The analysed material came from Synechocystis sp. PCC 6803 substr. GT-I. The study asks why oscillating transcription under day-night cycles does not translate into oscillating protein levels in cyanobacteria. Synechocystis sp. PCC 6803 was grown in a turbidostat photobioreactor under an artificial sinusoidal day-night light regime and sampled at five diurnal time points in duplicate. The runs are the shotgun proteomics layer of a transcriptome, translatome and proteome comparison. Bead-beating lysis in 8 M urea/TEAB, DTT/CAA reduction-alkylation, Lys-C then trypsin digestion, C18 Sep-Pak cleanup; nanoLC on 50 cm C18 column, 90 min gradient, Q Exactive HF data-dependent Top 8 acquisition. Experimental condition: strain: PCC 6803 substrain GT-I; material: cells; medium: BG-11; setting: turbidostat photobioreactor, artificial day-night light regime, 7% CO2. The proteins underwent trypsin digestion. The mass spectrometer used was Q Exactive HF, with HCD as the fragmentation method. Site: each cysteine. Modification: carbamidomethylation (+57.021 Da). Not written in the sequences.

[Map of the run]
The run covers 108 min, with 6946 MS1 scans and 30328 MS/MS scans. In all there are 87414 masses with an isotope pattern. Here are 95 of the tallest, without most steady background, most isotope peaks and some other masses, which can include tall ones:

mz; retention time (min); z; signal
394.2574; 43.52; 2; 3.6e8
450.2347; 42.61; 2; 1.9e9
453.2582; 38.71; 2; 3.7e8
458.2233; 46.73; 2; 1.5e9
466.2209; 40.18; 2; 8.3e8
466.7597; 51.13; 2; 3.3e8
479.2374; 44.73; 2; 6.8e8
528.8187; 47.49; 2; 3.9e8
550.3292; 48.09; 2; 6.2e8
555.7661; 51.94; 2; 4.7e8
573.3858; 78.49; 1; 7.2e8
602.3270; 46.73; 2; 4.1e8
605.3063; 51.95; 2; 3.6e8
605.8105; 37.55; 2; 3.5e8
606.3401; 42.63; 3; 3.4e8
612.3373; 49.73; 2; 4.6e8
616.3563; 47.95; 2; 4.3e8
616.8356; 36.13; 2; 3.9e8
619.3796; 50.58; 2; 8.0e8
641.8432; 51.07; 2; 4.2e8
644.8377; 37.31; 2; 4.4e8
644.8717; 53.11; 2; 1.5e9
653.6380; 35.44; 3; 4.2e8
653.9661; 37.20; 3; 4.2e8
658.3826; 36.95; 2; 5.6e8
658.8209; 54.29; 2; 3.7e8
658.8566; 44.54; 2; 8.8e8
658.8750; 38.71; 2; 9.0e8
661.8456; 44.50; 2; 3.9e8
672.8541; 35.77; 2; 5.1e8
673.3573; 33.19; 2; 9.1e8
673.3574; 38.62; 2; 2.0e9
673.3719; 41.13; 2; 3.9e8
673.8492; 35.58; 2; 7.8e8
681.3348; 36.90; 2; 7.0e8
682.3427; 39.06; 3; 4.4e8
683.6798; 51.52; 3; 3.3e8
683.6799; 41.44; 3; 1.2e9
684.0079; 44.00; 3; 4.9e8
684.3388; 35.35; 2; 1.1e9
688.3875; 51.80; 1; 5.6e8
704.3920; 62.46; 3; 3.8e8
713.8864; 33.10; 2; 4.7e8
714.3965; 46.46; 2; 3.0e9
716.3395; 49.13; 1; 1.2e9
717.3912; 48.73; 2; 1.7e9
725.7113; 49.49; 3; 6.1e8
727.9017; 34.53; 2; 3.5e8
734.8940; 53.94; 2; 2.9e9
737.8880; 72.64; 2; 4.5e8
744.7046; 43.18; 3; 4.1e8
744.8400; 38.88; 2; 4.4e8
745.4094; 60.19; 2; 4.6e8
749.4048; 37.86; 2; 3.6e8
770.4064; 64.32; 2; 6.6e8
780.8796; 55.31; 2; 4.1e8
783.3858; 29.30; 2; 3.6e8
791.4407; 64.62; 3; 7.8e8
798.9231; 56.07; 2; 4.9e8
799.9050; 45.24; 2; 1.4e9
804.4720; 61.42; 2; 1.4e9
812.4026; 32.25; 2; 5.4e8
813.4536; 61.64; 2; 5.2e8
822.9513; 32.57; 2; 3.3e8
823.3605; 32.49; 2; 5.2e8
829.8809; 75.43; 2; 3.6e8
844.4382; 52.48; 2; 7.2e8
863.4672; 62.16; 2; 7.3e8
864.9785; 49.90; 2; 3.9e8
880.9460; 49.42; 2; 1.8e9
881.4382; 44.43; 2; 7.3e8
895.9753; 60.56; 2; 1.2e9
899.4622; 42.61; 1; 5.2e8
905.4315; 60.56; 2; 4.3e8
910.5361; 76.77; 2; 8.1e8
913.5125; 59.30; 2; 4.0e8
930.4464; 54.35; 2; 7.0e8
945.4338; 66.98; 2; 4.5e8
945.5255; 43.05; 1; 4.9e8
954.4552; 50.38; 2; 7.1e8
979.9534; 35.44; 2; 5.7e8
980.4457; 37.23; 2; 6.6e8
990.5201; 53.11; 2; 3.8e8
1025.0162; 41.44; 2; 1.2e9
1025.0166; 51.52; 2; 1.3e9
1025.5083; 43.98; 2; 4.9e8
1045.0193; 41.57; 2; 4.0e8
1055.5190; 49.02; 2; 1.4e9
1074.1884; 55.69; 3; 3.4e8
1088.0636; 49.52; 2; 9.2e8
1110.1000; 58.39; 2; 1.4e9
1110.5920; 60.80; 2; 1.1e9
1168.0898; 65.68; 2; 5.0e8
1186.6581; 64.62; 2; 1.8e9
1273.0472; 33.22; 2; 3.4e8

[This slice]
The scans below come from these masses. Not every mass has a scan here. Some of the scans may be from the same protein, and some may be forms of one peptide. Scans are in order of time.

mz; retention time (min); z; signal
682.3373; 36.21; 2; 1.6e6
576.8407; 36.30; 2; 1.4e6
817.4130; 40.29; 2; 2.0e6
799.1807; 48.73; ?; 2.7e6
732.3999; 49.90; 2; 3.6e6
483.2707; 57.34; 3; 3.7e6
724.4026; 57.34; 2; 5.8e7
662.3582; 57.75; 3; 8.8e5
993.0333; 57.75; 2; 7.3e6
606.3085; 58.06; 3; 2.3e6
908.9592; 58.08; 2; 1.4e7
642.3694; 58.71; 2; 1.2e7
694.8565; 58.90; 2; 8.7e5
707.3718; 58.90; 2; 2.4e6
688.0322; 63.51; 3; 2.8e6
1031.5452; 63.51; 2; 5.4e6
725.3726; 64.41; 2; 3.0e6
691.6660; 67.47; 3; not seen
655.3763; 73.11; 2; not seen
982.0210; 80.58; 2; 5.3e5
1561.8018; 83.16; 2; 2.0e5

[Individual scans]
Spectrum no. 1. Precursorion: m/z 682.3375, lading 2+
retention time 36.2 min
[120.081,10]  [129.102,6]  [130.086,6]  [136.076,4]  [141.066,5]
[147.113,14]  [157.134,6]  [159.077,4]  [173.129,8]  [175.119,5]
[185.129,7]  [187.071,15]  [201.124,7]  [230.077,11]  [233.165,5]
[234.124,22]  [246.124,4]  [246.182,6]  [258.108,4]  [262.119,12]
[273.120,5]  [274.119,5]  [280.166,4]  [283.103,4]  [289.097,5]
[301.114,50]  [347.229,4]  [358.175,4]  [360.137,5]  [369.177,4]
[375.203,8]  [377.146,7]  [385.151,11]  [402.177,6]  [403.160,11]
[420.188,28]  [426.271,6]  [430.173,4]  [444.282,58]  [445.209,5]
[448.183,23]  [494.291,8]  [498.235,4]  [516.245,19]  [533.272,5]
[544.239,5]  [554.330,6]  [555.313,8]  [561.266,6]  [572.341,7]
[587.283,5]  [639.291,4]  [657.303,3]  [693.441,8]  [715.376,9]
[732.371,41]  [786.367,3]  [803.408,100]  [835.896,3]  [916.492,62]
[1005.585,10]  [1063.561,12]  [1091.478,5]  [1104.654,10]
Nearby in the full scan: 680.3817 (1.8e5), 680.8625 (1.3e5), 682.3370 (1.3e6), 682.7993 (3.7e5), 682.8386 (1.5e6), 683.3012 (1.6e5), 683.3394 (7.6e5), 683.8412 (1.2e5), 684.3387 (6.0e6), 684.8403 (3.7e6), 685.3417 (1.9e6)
ID: ADNFLACQPTVK
Confidence in the match: 0.99
Other contenders: none found
Protein: Slr1572 protein (slr1572, P74605)
Fragment assignments: y1 = 147.113, y2 = 246.182, y3 = 347.229, y4 = 444.282, y5 = 572.341, y6 = 732.371, y7 = 803.408, y8 = 916.492, y9 = 1063.561, b2 = 187.071, b3 = 301.114, b4 = 448.183, b5 = 561.266, y1-H2O = 129.102, y1-NH3 = 130.086, y4-H2O = 426.271, y5-H2O = 554.330, y5-NH3 = 555.313, y6-NH3^2+ = 358.175, b3-H2O = 283.103, b4-H2O = 430.173, b5-NH3 = 544.239, a2 = 159.077, a3 = 273.120, a4 = 420.188, a5 = 533.272, internal LA-CO = 157.134, internal TV-CO = 173.129, internal LA = 185.129, internal TV = 201.124, internal DN = 230.077, internal NF-CO = 234.124, internal NF = 262.119, internal CQ = 289.097, internal NFL = 375.203, internal DNF = 377.146, immonium F = 120.081

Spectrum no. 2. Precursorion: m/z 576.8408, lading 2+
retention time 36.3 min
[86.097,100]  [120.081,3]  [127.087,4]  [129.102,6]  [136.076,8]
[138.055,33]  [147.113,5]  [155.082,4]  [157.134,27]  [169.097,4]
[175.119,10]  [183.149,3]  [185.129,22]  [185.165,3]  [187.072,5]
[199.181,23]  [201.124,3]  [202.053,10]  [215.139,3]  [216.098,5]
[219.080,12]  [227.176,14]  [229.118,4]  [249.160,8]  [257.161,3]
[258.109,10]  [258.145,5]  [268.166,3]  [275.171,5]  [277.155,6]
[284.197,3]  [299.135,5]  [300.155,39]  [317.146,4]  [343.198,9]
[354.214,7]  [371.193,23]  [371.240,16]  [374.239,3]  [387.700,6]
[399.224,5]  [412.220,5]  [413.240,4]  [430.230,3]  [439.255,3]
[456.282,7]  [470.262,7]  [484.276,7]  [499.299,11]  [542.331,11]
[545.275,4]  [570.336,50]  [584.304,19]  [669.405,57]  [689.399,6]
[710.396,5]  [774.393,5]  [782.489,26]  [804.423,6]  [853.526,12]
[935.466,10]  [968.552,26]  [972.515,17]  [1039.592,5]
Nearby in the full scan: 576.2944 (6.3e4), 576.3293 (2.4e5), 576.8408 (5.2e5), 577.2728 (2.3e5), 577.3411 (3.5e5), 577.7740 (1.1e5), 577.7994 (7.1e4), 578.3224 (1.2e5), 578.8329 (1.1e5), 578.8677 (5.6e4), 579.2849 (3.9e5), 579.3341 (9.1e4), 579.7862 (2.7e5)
ID: LADALVAQPVR
Confidence in the match: 0.99
Other contenders: none found
Protein: Ycf23 protein (ycf23, P73066)
Fragment assignments: y1 = 175.119, y3 = 371.240, y4 = 499.299, y5 = 570.336, y6 = 669.405, y7 = 782.489, y8 = 853.526, y9 = 968.552, y10 = 1039.592, b2 = 185.129, b3 = 300.155, b4 = 371.193, b5 = 484.276, y2-NH3 = 257.161, y3-NH3 = 354.214, y5-NH3^2+ = 277.155, a2 = 157.134, a4 = 343.198, a5 = 456.282, internal AD = 187.072, internal ADA = 258.109, internal ALV = 284.197, internal DALV = 399.224, immonium L/I = 86.097

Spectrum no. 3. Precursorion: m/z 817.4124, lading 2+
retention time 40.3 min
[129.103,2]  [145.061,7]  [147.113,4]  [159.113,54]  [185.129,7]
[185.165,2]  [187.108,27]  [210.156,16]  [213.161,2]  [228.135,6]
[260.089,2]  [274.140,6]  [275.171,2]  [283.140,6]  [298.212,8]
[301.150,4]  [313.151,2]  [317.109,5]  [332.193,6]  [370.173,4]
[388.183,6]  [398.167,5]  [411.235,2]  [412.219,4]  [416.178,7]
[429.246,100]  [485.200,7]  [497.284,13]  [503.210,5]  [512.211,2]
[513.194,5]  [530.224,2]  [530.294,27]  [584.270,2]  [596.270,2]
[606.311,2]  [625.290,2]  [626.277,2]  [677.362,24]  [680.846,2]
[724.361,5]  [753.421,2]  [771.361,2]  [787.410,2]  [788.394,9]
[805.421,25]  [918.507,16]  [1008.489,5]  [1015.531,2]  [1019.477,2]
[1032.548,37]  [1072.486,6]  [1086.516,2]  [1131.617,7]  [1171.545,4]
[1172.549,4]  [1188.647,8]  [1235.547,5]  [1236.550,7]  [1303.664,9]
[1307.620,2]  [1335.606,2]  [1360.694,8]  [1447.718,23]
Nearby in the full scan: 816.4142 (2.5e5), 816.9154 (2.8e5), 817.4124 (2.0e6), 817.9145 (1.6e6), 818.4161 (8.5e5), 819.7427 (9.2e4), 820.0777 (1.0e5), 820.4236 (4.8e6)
ID: SVSGN[+0.9840]GVNLQFTPGQK
Confidence in the match: 0.99
Other contenders: none found
Protein: Sll1268 protein (sll1268, P73549)
Fragment assignments: y1 = 147.113, y2 = 275.171, y3 = 332.193, y4 = 429.246, y5 = 530.294, y6 = 677.362, y7 = 805.421, y8 = 918.507, y9 = 1032.548, y10 = 1131.617, y11 = 1188.647, y12 = 1303.664, y13 = 1360.694, y13^2+ = 680.846, y14 = 1447.718, y14^2+ = 724.361, b2 = 187.108, b3 = 274.140, b6 = 503.210, y1-H2O = 129.103, y4-H2O = 411.235, y4-NH3 = 412.219, y7-H2O = 787.410, y7-NH3 = 788.394, b4-H2O = 313.151, b6-H2O = 485.200, b7-H2O = 584.270, b11-H2O = 1086.516, a2 = 159.113, internal SG = 145.061, internal NL = 228.135, internal SGN[+0.9840] = 260.089, internal PGQ = 283.140, internal SGN[+0.9840]G = 317.109

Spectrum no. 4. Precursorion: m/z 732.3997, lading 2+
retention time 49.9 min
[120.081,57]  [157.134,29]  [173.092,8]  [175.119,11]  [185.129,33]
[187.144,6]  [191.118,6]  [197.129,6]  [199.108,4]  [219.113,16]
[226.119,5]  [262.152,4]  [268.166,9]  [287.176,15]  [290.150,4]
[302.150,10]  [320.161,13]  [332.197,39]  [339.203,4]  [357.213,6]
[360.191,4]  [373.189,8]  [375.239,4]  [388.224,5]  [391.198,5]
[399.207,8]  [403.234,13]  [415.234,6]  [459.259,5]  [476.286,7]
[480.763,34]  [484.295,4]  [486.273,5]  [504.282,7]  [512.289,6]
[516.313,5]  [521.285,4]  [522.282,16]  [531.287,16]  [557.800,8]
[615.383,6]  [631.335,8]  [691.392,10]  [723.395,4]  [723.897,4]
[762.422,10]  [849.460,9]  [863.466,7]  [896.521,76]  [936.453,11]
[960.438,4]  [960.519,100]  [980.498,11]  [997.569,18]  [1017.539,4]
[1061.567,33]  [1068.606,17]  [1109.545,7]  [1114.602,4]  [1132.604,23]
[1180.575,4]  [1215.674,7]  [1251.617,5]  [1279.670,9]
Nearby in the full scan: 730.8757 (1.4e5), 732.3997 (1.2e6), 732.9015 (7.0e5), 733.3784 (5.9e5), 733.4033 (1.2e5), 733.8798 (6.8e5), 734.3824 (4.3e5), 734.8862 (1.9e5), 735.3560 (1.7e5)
ID: ALFATPTM[+15.9949]VEVLR
Confidence in the match: 0.99
Other contenders: none found
Protein: Sll0837 protein (sll0837, P73762)
Fragment assignments: y1 = 175.119, y4 = 516.313, y5 = 615.383, y6 = 762.422, y7 = 863.466, y8 = 960.519, y8^2+ = 480.763, y9 = 1061.567, y9^2+ = 531.287, y10 = 1132.604, y11 = 1279.670, b2 = 185.129, b3 = 332.197, b4 = 403.234, b5 = 504.282, y8-CH4SO = 896.521, y9-CH4SO = 997.569, y9-H2O^2+ = 522.282, y10-CH4SO = 1068.606, y10-H2O = 1114.602, y10-H2O^2+ = 557.800, y11-CH4SO = 1215.674, y11-H2O^2+ = 631.335, b5-H2O = 486.273, a2 = 157.134, a4 = 375.239, a5 = 476.286, parent-H2O^2+ = 723.395, internal AT = 173.092, internal FA-CO = 191.118, internal TP = 199.108, internal FA = 219.113, internal FAT-H2O = 302.150, internal FAT = 320.161, immonium F = 120.081, parent-H2O^2+ 13C = 723.897
Probably mixed in: ITAAEMSAGLGAAFR [z=2] - b4 = 357.213, y5 = 521.285, y7 = 691.392, y9 = 849.460, y10 = 980.498, y11 = 1109.545, y12 = 1180.575, y13 = 1251.617

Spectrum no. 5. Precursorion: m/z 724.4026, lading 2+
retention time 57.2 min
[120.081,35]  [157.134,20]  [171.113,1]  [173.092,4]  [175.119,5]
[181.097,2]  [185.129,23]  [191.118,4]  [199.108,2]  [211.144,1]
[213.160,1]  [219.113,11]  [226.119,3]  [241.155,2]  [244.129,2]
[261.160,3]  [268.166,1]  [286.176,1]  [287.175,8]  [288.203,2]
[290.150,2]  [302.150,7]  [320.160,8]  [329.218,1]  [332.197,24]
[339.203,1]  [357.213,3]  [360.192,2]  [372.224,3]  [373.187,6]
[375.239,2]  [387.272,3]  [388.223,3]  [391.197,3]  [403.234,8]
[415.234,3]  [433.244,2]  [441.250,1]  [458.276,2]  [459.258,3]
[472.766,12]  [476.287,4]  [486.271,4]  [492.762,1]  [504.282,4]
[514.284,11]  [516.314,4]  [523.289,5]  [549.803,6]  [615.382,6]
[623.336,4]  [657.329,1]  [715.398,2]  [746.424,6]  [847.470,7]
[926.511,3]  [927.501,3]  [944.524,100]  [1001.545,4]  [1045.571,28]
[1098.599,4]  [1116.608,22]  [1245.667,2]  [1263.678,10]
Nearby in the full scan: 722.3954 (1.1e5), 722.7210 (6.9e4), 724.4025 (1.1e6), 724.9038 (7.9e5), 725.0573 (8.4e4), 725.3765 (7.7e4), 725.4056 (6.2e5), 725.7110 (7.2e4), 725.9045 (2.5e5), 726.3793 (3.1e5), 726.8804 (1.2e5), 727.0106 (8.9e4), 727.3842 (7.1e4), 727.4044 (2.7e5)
Compared with scan 4, the neutral mass is about 15.99 Da lighter. Shared peaks include scan 4's b2, b3, b4, b5, y1, y4 and y5. Shifted by that mass, divided by the ion's charge: that scan's y6 to 746.424, y7 to 847.470, y8 to 944.524, y8^2+ to 472.766, y9 to 1045.571.
ID: ALFATPTMVEVLR
Confidence in the match: 0.99
Other contenders: none found
Protein: Sll0837 protein (sll0837, P73762)
Fragment assignments: y1 = 175.119, y2 = 288.203, y3 = 387.272, y4 = 516.314, y5 = 615.382, y6 = 746.424, y7 = 847.470, y8 = 944.524, y8^2+ = 472.766, y9 = 1045.571, y9^2+ = 523.289, y10 = 1116.608, y11 = 1263.678, b2 = 185.129, b3 = 332.197, b4 = 403.234, b5 = 504.282, y7-H2O^2+ = 415.234, y8-H2O = 926.511, y8-NH3 = 927.501, y9-H2O^2+ = 514.284, y10-H2O = 1098.599, y10-H2O^2+ = 549.803, y11-H2O = 1245.667, y11-H2O^2+ = 623.336, b5-H2O = 486.271, a2 = 157.134, a4 = 375.239, a5 = 476.287, parent-H2O^2+ = 715.398, internal TP-CO = 171.113, internal AT = 173.092, internal TP-H2O = 181.097, internal FA-CO = 191.118, internal TP = 199.108, internal VL = 213.160, internal FA = 219.113, internal LF = 261.160, internal FAT-H2O = 302.150, internal FAT = 320.160, internal LFAT = 433.244, internal PTMVEV = 657.329, immonium F = 120.081

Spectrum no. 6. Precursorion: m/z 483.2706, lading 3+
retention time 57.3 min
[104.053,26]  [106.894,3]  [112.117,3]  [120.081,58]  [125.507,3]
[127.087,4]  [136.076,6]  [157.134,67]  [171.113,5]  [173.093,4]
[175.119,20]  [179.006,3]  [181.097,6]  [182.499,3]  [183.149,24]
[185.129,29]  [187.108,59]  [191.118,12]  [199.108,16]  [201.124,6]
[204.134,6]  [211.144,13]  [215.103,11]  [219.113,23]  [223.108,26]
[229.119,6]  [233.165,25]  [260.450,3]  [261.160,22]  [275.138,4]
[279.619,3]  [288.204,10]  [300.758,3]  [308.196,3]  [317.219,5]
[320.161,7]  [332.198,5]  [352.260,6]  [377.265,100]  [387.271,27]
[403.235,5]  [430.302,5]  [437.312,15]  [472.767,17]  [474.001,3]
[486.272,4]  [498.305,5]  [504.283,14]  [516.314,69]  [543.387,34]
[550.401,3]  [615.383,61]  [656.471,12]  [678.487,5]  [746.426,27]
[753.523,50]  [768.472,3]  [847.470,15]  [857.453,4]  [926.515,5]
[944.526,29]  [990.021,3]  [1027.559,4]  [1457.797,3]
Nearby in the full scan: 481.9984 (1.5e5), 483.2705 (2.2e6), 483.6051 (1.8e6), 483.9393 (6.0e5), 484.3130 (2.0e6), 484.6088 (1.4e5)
Same neutral mass as scan 5, in a different charge state and at about the same time. The peaks in common include scan 5's y2, y3, y4, y5, y6, y7, y8 and y8^2+.
ID: ALFATPTMVEVLR
Confidence in the match: 0.99
Other contenders: none found
Protein: Sll0837 protein (sll0837, P73762)
Fragment assignments: y1 = 175.119, y2 = 288.204, y3 = 387.271, y4 = 516.314, y5 = 615.383, y5^2+ = 308.196, y6 = 746.426, y7 = 847.470, y8 = 944.526, y8^2+ = 472.767, b2 = 185.129, b3 = 332.198, b4 = 403.235, b5 = 504.283, y4-H2O = 498.305, y8-H2O = 926.515, y9-H2O = 1027.559, b5-H2O = 486.272, a2 = 157.134, internal TP-CO = 171.113, internal AT = 173.093, internal TP-H2O = 181.097, internal FA-CO = 191.118, internal TP = 199.108, internal VE-CO = 201.124, internal FA = 219.113, internal VE = 229.119, internal LF-CO = 233.165, internal LF = 261.160, internal FAT = 320.161, immonium M = 104.053, immonium F = 120.081

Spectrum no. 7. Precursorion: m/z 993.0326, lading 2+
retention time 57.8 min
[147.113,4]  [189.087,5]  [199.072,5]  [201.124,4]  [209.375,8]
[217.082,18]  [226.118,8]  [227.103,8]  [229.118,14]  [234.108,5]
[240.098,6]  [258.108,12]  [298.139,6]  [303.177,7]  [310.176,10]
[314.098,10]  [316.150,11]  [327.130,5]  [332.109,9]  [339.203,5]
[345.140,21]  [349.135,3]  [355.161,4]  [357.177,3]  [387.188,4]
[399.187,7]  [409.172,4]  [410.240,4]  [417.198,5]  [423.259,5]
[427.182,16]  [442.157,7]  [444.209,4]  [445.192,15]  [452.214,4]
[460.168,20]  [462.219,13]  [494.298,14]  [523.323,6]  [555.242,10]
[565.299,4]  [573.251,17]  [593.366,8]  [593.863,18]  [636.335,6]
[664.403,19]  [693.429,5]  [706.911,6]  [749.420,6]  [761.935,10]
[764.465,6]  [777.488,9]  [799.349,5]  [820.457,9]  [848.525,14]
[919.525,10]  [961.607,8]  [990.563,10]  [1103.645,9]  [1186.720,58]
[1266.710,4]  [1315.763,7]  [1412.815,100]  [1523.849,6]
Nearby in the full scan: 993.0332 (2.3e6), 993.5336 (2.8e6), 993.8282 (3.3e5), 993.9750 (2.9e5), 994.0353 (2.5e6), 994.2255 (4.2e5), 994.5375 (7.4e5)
ID: IDSEQPEPQLAIAVALYK
Confidence in the match: 0.99
Other contenders: none found
Protein: Sll0837 protein (sll0837, P73762)
Fragment assignments: y1 = 147.113, y2 = 310.176, y3 = 423.259, y4 = 494.298, y5 = 593.366, y6 = 664.403, y7 = 777.488, y8 = 848.525, y9 = 961.607, y11 = 1186.720, y11^2+ = 593.863, y12 = 1315.763, y13 = 1412.815, y13^2+ = 706.911, b2 = 229.118, b3 = 316.150, b4 = 445.192, b5 = 573.251, b7 = 799.349, y14-NH3 = 1523.849, y14-H2O^2+ = 761.935, b3-H2O = 298.139, b4-H2O = 427.182, b5-H2O = 555.242, a2 = 201.124, a4 = 417.198, internal SE-CO = 189.087, internal SE-H2O = 199.072, internal SE = 217.082, internal QP = 226.118, internal PE = 227.103, internal EQ-H2O = 240.098, internal EQ = 258.108, internal DSE-H2O = 314.098, internal SEQ-H2O = 327.130, internal DSE = 332.109, internal PQL = 339.203, internal SEQ = 345.140, internal EQP = 355.161, internal PQLA = 410.240, internal QPEP = 452.214, internal DSEQ = 460.168, internal PQLAI = 523.323, internal PEPQL = 565.299, internal PEPQLA = 636.335

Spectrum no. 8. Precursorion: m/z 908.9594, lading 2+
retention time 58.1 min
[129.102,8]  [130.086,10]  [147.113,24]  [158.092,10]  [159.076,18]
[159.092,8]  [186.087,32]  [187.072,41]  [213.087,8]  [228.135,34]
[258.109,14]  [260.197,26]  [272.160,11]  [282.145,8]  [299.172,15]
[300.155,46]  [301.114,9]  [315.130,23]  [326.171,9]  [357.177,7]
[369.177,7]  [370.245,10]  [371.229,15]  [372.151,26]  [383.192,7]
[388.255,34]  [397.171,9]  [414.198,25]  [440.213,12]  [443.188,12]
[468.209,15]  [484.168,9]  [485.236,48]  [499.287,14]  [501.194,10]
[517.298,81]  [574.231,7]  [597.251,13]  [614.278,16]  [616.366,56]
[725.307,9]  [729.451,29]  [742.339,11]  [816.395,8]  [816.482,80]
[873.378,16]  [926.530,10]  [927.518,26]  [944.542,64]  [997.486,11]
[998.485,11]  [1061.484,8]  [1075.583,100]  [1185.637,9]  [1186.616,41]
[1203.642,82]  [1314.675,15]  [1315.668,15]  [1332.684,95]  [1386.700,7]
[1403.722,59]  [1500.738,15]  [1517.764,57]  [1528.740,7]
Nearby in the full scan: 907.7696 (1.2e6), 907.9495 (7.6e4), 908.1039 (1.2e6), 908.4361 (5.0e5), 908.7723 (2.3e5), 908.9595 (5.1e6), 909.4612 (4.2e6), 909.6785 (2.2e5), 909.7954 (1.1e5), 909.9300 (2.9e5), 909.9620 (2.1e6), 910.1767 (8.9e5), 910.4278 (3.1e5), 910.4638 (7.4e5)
ID: DAINAEQMQSLVEQLK
Confidence in the match: 0.99
Other contenders: none found
Protein: Septum site-determining protein MinD (minD, Q55900)
Fragment assignments: y1 = 147.113, y2 = 260.197, y3 = 388.255, y4 = 517.298, y5 = 616.366, y6 = 729.451, y7 = 816.482, y8 = 944.542, y9 = 1075.583, y10 = 1203.642, y11 = 1332.684, y12 = 1403.722, y13 = 1517.764, b2 = 187.072, b3 = 300.155, b4 = 414.198, b5 = 485.236, b6 = 614.278, b7 = 742.339, b8 = 873.378, y1-H2O = 129.102, y1-NH3 = 130.086, y3-H2O = 370.245, y3-NH3 = 371.229, y4-H2O = 499.287, y8-H2O = 926.530, y8-NH3 = 927.518, y10-H2O = 1185.637, y10-NH3 = 1186.616, y11-H2O = 1314.675, y11-NH3 = 1315.668, y12-NH3 = 1386.700, y13-NH3 = 1500.738, b3-H2O = 282.145, b4-NH3 = 397.171, b5-NH3 = 468.209, b6-NH3 = 597.251, b7-NH3 = 725.307, a2 = 159.076, a3 = 272.160, internal NA-CO = 158.092, internal NA = 186.087, internal IN = 228.135, internal EQ = 258.109, internal AIN = 299.172, internal NAE = 315.130, internal VEQ = 357.177, internal NAEQ = 443.188

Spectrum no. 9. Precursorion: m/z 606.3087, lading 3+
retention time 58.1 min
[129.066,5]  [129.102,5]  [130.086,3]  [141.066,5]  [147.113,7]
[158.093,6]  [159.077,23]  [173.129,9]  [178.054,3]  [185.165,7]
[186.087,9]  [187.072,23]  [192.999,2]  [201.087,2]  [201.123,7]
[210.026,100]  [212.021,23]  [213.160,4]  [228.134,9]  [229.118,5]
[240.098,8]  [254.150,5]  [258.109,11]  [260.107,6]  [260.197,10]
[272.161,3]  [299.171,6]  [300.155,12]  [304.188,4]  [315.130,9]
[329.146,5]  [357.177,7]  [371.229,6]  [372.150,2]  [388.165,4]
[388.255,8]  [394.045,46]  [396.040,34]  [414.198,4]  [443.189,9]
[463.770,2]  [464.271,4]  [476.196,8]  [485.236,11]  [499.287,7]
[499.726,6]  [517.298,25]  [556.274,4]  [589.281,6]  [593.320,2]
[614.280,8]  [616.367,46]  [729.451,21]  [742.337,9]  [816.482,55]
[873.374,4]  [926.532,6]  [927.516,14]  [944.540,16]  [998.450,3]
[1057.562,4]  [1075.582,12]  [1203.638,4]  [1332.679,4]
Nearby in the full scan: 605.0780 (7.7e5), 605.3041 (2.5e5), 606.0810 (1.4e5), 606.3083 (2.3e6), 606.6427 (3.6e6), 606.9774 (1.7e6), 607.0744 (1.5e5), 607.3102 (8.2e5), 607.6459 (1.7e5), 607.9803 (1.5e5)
Same neutral mass as scan 8, at another charge and at about the same time. The peaks in common include that scan's y4, y5, y6, y7, y8, y9, y10 and y11.
ID: DAINAEQMQSLVEQLK
Confidence in the match: 0.99
Other contenders: none found
Protein: Septum site-determining protein MinD (minD, Q55900)
Fragment assignments: y1 = 147.113, y2 = 260.197, y3 = 388.255, y4 = 517.298, y5 = 616.367, y6 = 729.451, y7 = 816.482, y8 = 944.540, y9 = 1075.582, y10 = 1203.638, y11 = 1332.679, b2 = 187.072, b3 = 300.155, b4 = 414.198, b5 = 485.236, b6 = 614.280, b7 = 742.337, b8 = 873.374, y1-H2O = 129.102, y1-NH3 = 130.086, y3-NH3 = 371.229, y4-H2O = 499.287, y8-H2O = 926.532, y8-NH3 = 927.516, y8-H2O^2+ = 463.770, y9-H2O = 1057.562, y10-H2O^2+ = 593.320, a2 = 159.077, a3 = 272.161, internal NA-CO = 158.093, internal SL-CO = 173.129, internal LV-CO = 185.165, internal NA = 186.087, internal AE = 201.087, internal SL = 201.123, internal LV = 213.160, internal IN = 228.134, internal VE = 229.118, internal EQ-H2O = 240.098, internal EQ = 258.109, internal QM = 260.107, internal AIN = 299.171, internal NAE = 315.130, internal AEQ = 329.146, internal VEQ = 357.177, internal QMQ = 388.165, internal NAEQ = 443.189

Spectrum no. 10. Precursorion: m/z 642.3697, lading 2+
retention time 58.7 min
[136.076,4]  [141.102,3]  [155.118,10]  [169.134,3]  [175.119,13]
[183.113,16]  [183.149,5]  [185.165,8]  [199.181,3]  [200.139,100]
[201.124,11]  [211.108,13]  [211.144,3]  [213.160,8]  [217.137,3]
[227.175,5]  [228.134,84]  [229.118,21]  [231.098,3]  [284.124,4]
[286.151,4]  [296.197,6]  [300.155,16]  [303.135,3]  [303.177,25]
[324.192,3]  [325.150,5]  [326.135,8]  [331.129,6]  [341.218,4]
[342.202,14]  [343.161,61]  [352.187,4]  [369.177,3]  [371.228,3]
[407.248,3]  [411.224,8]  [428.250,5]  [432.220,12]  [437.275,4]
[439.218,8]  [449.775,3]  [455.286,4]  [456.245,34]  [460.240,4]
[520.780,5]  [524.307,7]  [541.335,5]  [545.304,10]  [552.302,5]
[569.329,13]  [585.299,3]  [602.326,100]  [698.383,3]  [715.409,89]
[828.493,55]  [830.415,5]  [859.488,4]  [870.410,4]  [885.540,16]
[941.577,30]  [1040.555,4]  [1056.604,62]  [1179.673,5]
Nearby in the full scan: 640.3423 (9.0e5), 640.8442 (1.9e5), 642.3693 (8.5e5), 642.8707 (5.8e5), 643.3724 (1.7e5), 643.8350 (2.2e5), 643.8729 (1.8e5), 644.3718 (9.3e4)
ID: NLDLLLGLEQR
Confidence in the match: 0.99
Other contenders: none found
Protein: Septum site-determining protein MinD (minD, Q55900)
Fragment assignments: y1 = 175.119, y2 = 303.177, y3 = 432.220, y4 = 545.304, y5 = 602.326, y6 = 715.409, y7 = 828.493, y8 = 941.577, y9 = 1056.604, b2 = 228.134, b3 = 343.161, b4 = 456.245, b5 = 569.329, y2-NH3 = 286.151, y5-NH3 = 585.299, y6-NH3 = 698.383, b2-NH3 = 211.108, b3-H2O = 325.150, b3-NH3 = 326.135, b4-NH3 = 439.218, b5-NH3 = 552.302, a2 = 200.139, a4 = 428.250, a5 = 541.335, internal LL-CO = 199.181, internal LD-CO = 201.124, internal LL = 227.175, internal LD = 229.118, internal GLE = 300.155, internal LDL = 342.202, internal LDLL = 455.286

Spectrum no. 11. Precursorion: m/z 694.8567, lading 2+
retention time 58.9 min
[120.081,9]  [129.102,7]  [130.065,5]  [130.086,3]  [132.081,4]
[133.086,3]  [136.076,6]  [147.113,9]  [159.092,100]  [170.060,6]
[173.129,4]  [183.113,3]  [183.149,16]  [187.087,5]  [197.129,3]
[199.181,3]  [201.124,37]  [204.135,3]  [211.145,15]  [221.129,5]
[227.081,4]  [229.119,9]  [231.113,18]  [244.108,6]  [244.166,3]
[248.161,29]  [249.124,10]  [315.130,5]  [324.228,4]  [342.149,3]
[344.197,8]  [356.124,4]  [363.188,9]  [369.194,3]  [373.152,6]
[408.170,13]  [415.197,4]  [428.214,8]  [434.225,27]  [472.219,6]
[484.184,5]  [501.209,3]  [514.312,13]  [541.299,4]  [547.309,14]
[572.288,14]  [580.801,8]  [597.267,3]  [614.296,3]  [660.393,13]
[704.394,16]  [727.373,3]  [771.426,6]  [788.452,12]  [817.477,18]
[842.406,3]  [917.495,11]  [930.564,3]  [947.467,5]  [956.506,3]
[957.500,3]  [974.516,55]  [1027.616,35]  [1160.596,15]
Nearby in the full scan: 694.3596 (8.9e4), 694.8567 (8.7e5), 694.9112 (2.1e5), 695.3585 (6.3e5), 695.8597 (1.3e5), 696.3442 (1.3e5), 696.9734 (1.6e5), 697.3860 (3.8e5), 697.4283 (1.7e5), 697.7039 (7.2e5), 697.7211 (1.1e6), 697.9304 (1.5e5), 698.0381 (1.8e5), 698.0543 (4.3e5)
ID: N[+0.9840]LWGEQLIADTK
Confidence in the match: 0.98
Other contenders: none found
Protein: Sll0837 protein (sll0837, P73762)
Fragment assignments: y1 = 147.113, y2 = 248.161, y3 = 363.188, y4 = 434.225, y5 = 547.309, y6 = 660.393, y7 = 788.452, y8 = 917.495, y9 = 974.516, y10 = 1160.596, y10^2+ = 580.801, b2 = 229.119, b3 = 415.197, b4 = 472.219, b7 = 842.406, y1-H2O = 129.102, y1-NH3 = 130.086, y7-NH3 = 771.426, y9-H2O = 956.506, y10-NH3^2+ = 572.288, a2 = 201.124, internal WG = 244.108, internal GEQ = 315.130, internal WGE = 373.152, internal GEQL = 428.214, internal WGEQ = 501.209, immonium W = 159.092

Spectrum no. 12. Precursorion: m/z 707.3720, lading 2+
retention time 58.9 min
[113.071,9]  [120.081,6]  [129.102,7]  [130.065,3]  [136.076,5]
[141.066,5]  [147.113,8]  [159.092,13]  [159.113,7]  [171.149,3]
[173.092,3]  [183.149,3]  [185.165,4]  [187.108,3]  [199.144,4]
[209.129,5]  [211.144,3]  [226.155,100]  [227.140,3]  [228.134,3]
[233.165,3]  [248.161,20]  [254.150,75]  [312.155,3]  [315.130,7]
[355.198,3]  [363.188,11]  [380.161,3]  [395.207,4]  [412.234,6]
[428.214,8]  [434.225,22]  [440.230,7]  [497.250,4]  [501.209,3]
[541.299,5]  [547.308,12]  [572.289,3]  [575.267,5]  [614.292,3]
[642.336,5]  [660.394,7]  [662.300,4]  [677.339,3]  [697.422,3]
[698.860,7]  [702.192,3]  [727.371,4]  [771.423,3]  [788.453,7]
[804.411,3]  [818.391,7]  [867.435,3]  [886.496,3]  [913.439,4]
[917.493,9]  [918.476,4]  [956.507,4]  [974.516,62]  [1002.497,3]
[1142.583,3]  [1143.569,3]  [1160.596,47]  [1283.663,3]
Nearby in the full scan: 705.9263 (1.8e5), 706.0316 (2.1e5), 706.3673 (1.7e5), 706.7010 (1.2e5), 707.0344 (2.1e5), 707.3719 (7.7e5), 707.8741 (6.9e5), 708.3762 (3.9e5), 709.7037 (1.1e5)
Against scan 11, this peptide measures about 25.03 Da heavier. The peaks in common include scan 11's y3, y4, y5, y6, y7, y8, y9 and y10. Shifted by that mass: that scan's b2 to 254.150, b3 to 440.230, b4 to 497.250, b7 to 867.435.
ID: [+26.0157]-NLWGEQLIADTK
Confidence in the match: 0.85
Other contenders: none found
Protein: Sll0837 protein (sll0837, P73762)
Fragment assignments: y1 = 147.113, y2 = 248.161, y3 = 363.188, y4 = 434.225, y5 = 547.308, y6 = 660.394, y7 = 788.453, y8 = 917.493, y9 = 974.516, y10 = 1160.596, b1 = 141.066, b2 = 254.150, b3 = 440.230, b4 = 497.250, b7 = 867.435, y1-H2O = 129.102, y7-NH3 = 771.423, y9-H2O = 956.507, y10-H2O = 1142.583, y10-NH3 = 1143.569, y10-NH3^2+ = 572.289, a1 = 113.071, a2 = 226.155, a3 = 412.234, parent-NH3^2+ = 698.860, internal GEQ = 315.130, internal GEQL = 428.214, internal WGEQ = 501.209, immonium W = 159.092

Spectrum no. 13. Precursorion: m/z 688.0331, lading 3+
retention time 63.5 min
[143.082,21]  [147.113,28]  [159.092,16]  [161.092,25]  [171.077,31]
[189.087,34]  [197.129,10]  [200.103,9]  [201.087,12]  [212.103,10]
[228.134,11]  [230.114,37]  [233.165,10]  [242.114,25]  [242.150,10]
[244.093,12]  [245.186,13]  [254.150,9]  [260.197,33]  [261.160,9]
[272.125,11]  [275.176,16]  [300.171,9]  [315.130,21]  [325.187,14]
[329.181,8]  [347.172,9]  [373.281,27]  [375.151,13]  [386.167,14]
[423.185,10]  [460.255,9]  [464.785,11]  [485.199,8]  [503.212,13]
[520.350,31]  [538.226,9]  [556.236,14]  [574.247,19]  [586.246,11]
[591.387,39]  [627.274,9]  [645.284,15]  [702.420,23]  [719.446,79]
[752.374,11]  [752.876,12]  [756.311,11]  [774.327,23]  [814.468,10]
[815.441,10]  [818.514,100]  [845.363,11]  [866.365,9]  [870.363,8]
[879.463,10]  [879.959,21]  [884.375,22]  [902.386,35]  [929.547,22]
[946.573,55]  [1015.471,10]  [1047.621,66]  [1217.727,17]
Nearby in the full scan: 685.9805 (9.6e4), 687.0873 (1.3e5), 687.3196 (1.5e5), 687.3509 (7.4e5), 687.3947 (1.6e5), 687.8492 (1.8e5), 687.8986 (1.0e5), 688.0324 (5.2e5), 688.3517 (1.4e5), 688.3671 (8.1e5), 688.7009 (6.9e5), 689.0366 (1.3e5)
ID: STADQAAEAGLTQVQAFLLK
Confidence in the match: 0.99
Other contenders: none found
Protein: Sll1268 protein (sll1268, P73549)
Fragment assignments: y1 = 147.113, y2 = 260.197, y3 = 373.281, y4 = 520.350, y5 = 591.387, y6 = 719.446, y7 = 818.514, y8 = 946.573, y9 = 1047.621, y11 = 1217.727, b2 = 189.087, b4 = 375.151, b5 = 503.212, b6 = 574.247, b7 = 645.284, b8 = 774.327, b9 = 845.363, b10 = 902.386, b11 = 1015.471, y6-NH3 = 702.420, y8-NH3 = 929.547, b2-H2O = 171.077, b3-H2O = 242.114, b5-H2O = 485.199, b6-H2O = 556.236, b7-H2O = 627.274, b8-H2O = 756.311, b10-H2O = 884.375, a2 = 161.092, internal AA = 143.082, internal QA = 200.103, internal AE = 201.087, internal TQ-H2O = 212.103, internal QV = 228.134, internal TQ = 230.114, internal FL-CO = 233.165, internal AGL = 242.150, internal DQ = 244.093, internal FL = 261.160, internal AAE = 272.125, internal ADQ = 315.130, internal TQV = 329.181, internal QAF = 347.172, internal ADQA = 386.167, internal QAFL = 460.255

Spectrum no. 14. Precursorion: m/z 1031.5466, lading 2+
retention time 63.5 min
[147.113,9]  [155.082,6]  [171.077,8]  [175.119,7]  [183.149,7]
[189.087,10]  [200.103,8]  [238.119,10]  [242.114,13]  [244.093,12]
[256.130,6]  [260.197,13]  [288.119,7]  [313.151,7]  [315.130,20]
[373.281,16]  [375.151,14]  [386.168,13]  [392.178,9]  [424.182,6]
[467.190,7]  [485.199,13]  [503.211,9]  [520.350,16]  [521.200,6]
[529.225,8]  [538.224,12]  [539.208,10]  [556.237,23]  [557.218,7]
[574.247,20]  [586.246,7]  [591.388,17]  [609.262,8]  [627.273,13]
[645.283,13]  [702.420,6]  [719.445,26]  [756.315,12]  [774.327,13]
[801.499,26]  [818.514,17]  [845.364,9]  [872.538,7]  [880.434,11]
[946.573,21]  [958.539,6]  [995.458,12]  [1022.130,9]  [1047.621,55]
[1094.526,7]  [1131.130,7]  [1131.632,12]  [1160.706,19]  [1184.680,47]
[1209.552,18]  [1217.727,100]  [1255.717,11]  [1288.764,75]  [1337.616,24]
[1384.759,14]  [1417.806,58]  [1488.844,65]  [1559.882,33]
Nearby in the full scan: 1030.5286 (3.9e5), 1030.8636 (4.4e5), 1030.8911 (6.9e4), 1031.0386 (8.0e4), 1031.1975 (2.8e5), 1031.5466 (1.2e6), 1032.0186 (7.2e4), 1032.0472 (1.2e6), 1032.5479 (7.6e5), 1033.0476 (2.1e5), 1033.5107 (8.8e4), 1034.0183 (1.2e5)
The same neutral mass as scan 13, at another charge and at about the same time. The peaks in common include that scan's y3, y4, y5, y6, y7, y8, y9 and y11.
ID: STADQAAEAGLTQVQAFLLK
Confidence in the match: 0.99
Other contenders: none found
Protein: Sll1268 protein (sll1268, P73549)
Fragment assignments: y1 = 147.113, y2 = 260.197, y3 = 373.281, y4 = 520.350, y5 = 591.388, y6 = 719.445, y7 = 818.514, y8 = 946.573, y9 = 1047.621, y10 = 1160.706, y11 = 1217.727, y12 = 1288.764, y13 = 1417.806, y14 = 1488.844, y15 = 1559.882, b2 = 189.087, b4 = 375.151, b5 = 503.211, b6 = 574.247, b7 = 645.283, b8 = 774.327, b9 = 845.364, y6-NH3 = 702.420, b2-H2O = 171.077, b3-H2O = 242.114, b5-H2O = 485.199, b6-H2O = 556.237, b6-NH3 = 557.218, b7-H2O = 627.273, b8-H2O = 756.315, internal QA = 200.103, internal DQ = 244.093, internal TAD = 288.119, internal ADQ = 315.130, internal ADQA = 386.168

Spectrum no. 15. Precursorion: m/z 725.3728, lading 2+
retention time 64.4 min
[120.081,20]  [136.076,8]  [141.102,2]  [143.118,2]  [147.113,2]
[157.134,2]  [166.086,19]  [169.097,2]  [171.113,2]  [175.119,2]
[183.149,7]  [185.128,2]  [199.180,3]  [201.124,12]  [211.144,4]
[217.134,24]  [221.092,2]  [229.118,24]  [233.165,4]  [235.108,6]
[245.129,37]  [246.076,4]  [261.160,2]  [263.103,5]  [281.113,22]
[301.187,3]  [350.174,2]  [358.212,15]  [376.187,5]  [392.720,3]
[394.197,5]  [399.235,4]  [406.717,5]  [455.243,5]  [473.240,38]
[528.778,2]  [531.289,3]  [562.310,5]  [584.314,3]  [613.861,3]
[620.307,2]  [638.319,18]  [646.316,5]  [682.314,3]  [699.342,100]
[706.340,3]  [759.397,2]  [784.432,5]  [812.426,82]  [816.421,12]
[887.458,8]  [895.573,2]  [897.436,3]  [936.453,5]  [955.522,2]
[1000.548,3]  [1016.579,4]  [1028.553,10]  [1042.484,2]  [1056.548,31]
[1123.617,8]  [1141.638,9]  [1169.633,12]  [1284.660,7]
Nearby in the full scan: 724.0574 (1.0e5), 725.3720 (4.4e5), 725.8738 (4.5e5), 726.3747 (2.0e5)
ID: RLEGQDIPFLDF
Confidence in the match: 0.99
Other contenders: none found
Protein: Septum site-determining protein MinD (minD, Q55900)
Fragment assignments: y1 = 166.086, y2 = 281.113, y3 = 394.197, y5 = 638.319, b3 = 399.235, b5 = 584.314, b6 = 699.342, b6^2+ = 350.174, b7 = 812.426, b7^2+ = 406.717, b8^2+ = 455.243, b9 = 1056.548, b9^2+ = 528.778, b10 = 1169.633, b11 = 1284.660, y2-H2O = 263.103, y3-H2O = 376.187, y5-H2O = 620.307, b6-NH3 = 682.314, a7 = 784.432, a9 = 1028.553, a10 = 1141.638, internal IP-CO = 183.149, internal DI-CO = 201.124, internal IP = 211.144, internal PF-CO = 217.134, internal DI = 229.118, internal FL-CO = 233.165, internal PF = 245.129, internal FL = 261.160, internal IPF = 358.212, internal DIPF = 473.240, immonium F = 120.081

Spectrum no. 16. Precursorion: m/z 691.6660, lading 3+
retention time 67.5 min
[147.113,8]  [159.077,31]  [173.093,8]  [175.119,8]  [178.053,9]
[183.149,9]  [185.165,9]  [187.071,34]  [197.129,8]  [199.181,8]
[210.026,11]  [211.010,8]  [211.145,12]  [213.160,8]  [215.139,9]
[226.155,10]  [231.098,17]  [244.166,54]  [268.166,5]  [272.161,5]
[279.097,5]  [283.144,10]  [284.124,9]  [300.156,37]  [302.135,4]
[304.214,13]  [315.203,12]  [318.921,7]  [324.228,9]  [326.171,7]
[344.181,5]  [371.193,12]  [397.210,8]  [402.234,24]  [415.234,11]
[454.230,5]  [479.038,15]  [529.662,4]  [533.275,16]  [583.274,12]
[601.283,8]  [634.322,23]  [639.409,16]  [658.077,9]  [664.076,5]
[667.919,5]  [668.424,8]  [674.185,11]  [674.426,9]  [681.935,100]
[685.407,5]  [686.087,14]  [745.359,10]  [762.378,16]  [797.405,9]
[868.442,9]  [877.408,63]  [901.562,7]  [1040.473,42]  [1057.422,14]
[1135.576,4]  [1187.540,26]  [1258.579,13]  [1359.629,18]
ID: DALATEITAFYDQTMSAPK
Confidence in the match: 0.99
Other contenders: none found
Protein: Sll1268 protein (sll1268, P73549)
Fragment assignments: y1 = 147.113, y2 = 244.166, y3 = 315.203, y4 = 402.234, y5 = 533.275, y6 = 634.322, y7 = 762.378, y8 = 877.408, y9 = 1040.473, y10 = 1187.540, y11 = 1258.579, y12 = 1359.629, b2 = 187.071, b3 = 300.156, b4 = 371.193, b6 = 601.283, y2-H2O = 226.155, y7-NH3 = 745.359, b5-H2O = 454.230, b6-H2O = 583.274, b8-H2O = 797.405, b9-H2O = 868.442, a2 = 159.077, a3 = 272.161, internal AT = 173.093, internal IT-H2O = 197.129, internal IT = 215.139, internal TE = 231.098, internal YD = 279.097, internal ATE-H2O = 284.124, internal ATE = 302.135, internal TEI-H2O = 326.171, internal TEI = 344.181

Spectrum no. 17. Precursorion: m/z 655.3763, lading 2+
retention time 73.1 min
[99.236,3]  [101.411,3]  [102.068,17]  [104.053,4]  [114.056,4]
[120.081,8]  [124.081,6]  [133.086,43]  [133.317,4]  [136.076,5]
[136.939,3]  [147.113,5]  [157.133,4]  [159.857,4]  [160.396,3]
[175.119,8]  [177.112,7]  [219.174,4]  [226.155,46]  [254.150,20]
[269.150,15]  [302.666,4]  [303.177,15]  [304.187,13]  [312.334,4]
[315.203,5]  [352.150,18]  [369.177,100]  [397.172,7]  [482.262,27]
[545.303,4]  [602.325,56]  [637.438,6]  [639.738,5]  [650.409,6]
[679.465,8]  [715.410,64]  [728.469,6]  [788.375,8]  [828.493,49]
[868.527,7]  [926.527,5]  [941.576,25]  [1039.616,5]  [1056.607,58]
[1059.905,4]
Compared with scan 10, the neutral mass is about 26.01 Da heavier. The peaks in common include scan 10's y1, y2, y4, y5, y6, y7, y8 and y9. Moved by the same mass: scan 10's b2 to 254.150, b3 to 369.177, b4 to 482.262.
ID: [+26.0157]-NLDLLLGLEQR
Confidence in the match: 0.85
Other contenders: none found
Protein: Septum site-determining protein MinD (minD, Q55900)
Fragment assignments: y1 = 175.119, y2 = 303.177, y4 = 545.303, y5 = 602.325, y6 = 715.410, y7 = 828.493, y8 = 941.576, y9 = 1056.607, b2 = 254.150, b3 = 369.177, b4 = 482.262, b3-NH3 = 352.150, a2 = 226.155

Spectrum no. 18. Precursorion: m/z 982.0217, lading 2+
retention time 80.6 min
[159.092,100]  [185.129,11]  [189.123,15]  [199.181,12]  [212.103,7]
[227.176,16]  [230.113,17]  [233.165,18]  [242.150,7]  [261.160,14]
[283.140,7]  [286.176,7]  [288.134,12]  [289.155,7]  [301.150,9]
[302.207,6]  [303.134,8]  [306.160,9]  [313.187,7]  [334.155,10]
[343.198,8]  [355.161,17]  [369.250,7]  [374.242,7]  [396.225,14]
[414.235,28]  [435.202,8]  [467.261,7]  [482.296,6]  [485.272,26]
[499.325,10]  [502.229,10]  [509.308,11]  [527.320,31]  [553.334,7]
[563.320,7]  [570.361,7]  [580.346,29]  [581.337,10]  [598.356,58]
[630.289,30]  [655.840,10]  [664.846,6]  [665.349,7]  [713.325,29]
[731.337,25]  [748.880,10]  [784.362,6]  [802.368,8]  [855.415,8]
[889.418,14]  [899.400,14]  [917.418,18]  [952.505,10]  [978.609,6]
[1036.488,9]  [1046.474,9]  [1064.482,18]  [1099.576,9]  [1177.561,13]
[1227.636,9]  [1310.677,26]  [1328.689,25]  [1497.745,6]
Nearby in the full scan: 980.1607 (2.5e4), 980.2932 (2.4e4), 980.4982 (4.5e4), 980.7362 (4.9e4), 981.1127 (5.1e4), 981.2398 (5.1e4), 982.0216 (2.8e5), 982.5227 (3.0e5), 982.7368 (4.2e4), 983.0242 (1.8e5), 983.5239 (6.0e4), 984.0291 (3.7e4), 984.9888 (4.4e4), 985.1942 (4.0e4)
ID: LATQLAPEQFQTWFILG
Confidence in the match: 0.99
Other contenders: none found
Protein: Sll0837 protein (sll0837, P73762)
Fragment assignments: y2 = 189.123, y3 = 302.207, b2 = 185.129, b3 = 286.176, b4 = 414.235, b5 = 527.320, b6 = 598.356, b9 = 952.505, b10 = 1099.576, b11 = 1227.636, b12 = 1328.689, b4-H2O = 396.225, b5-H2O = 509.308, b6-H2O = 580.346, b12-H2O = 1310.677, b13-NH3 = 1497.745, a5 = 499.325, a6 = 570.361, internal IL-CO = 199.181, internal TQ-H2O = 212.103, internal IL = 227.176, internal TQ = 230.113, internal FI-CO = 233.165, internal QL = 242.150, internal FI = 261.160, internal ATQ-H2O = 283.140, internal TW = 288.134, internal ATQ = 301.150, internal WF-CO = 306.160, internal QLA = 313.187, internal WF = 334.155, internal TQL = 343.198, internal PEQ = 355.161, internal FIL = 374.242, internal TWF = 435.202, internal PEQF = 502.229, internal PEQFQ = 630.289, internal PEQFQT = 731.337, immonium W = 159.092

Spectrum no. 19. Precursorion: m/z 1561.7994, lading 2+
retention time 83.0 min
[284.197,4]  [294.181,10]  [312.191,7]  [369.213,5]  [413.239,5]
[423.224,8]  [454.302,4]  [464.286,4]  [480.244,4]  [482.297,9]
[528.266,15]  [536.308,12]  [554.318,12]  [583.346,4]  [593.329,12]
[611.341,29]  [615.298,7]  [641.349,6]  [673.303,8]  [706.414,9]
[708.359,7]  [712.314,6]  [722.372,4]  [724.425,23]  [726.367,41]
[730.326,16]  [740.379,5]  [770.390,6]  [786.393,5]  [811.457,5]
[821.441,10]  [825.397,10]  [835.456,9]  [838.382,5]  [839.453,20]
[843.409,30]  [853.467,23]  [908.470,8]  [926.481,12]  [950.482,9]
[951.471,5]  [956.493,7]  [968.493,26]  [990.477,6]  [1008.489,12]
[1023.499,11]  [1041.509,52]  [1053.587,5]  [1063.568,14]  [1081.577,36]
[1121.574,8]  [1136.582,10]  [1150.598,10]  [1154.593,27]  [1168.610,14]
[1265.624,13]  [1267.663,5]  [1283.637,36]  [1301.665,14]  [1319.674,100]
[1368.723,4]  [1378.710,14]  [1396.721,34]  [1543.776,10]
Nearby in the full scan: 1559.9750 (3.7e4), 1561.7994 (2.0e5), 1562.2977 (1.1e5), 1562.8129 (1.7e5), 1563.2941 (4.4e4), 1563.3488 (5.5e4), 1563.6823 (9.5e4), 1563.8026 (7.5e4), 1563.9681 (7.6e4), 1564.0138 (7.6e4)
ID: no confident match

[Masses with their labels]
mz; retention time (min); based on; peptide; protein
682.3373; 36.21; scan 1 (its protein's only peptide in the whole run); ADNFLACQPTVK; Slr1572 protein (P74605) (rests on one peptide)
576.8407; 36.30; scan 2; LADALVAQPVR; ycf23
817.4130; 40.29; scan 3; SVSGN[+0.9840]GVNLQFTPGQK; Sll1268 protein (P73549)
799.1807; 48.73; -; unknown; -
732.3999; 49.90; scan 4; ALFATPTM[+15.9949]VEVLR; Sll0837 protein (P73762)
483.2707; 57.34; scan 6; ALFATPTMVEVLR; Sll0837 protein (P73762)
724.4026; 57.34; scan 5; ALFATPTMVEVLR; Sll0837 protein (P73762)
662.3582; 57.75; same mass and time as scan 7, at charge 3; IDSEQPEPQLAIAVALYK; Sll0837 protein (P73762)
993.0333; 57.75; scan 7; IDSEQPEPQLAIAVALYK; Sll0837 protein (P73762)
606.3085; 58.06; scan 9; DAINAEQMQSLVEQLK; minD
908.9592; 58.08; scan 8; DAINAEQMQSLVEQLK; minD
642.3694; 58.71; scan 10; NLDLLLGLEQR; minD
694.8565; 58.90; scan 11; N[+0.9840]LWGEQLIADTK; Sll0837 protein (P73762)
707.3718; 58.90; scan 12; [+26.0157]-NLWGEQLIADTK; Sll0837 protein (P73762)
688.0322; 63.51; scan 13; STADQAAEAGLTQVQAFLLK; Sll1268 protein (P73549)
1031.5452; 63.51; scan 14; STADQAAEAGLTQVQAFLLK; Sll1268 protein (P73549)
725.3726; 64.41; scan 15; RLEGQDIPFLDF; minD
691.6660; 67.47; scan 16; DALATEITAFYDQTMSAPK; Sll1268 protein (P73549)
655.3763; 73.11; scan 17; [+26.0157]-NLDLLLGLEQR; minD
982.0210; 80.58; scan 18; LATQLAPEQFQTWFILG; Sll0837 protein (P73762)
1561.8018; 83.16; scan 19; unknown; -

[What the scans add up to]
- Scans 3, 13, 14 and 16: 3 peptides of Sll1268 protein (sll1268, P73549). These scans cover residues 70-89, 140-158 and 353-368 of its 517 residues.
- Scans 4, 5, 6, 7, 11, 12 and 18: 4 peptides of Sll0837 protein (sll0837, P73762). These scans cover residues 74-90, 214-231 and 261-285 of its 294 residues.
- Scans 8, 9, 10, 15 and 17: 3 peptides of Septum site-determining protein MinD (minD, Q55900). These scans cover residues 45-55, 95-110 and 237-248 of its 266 residues.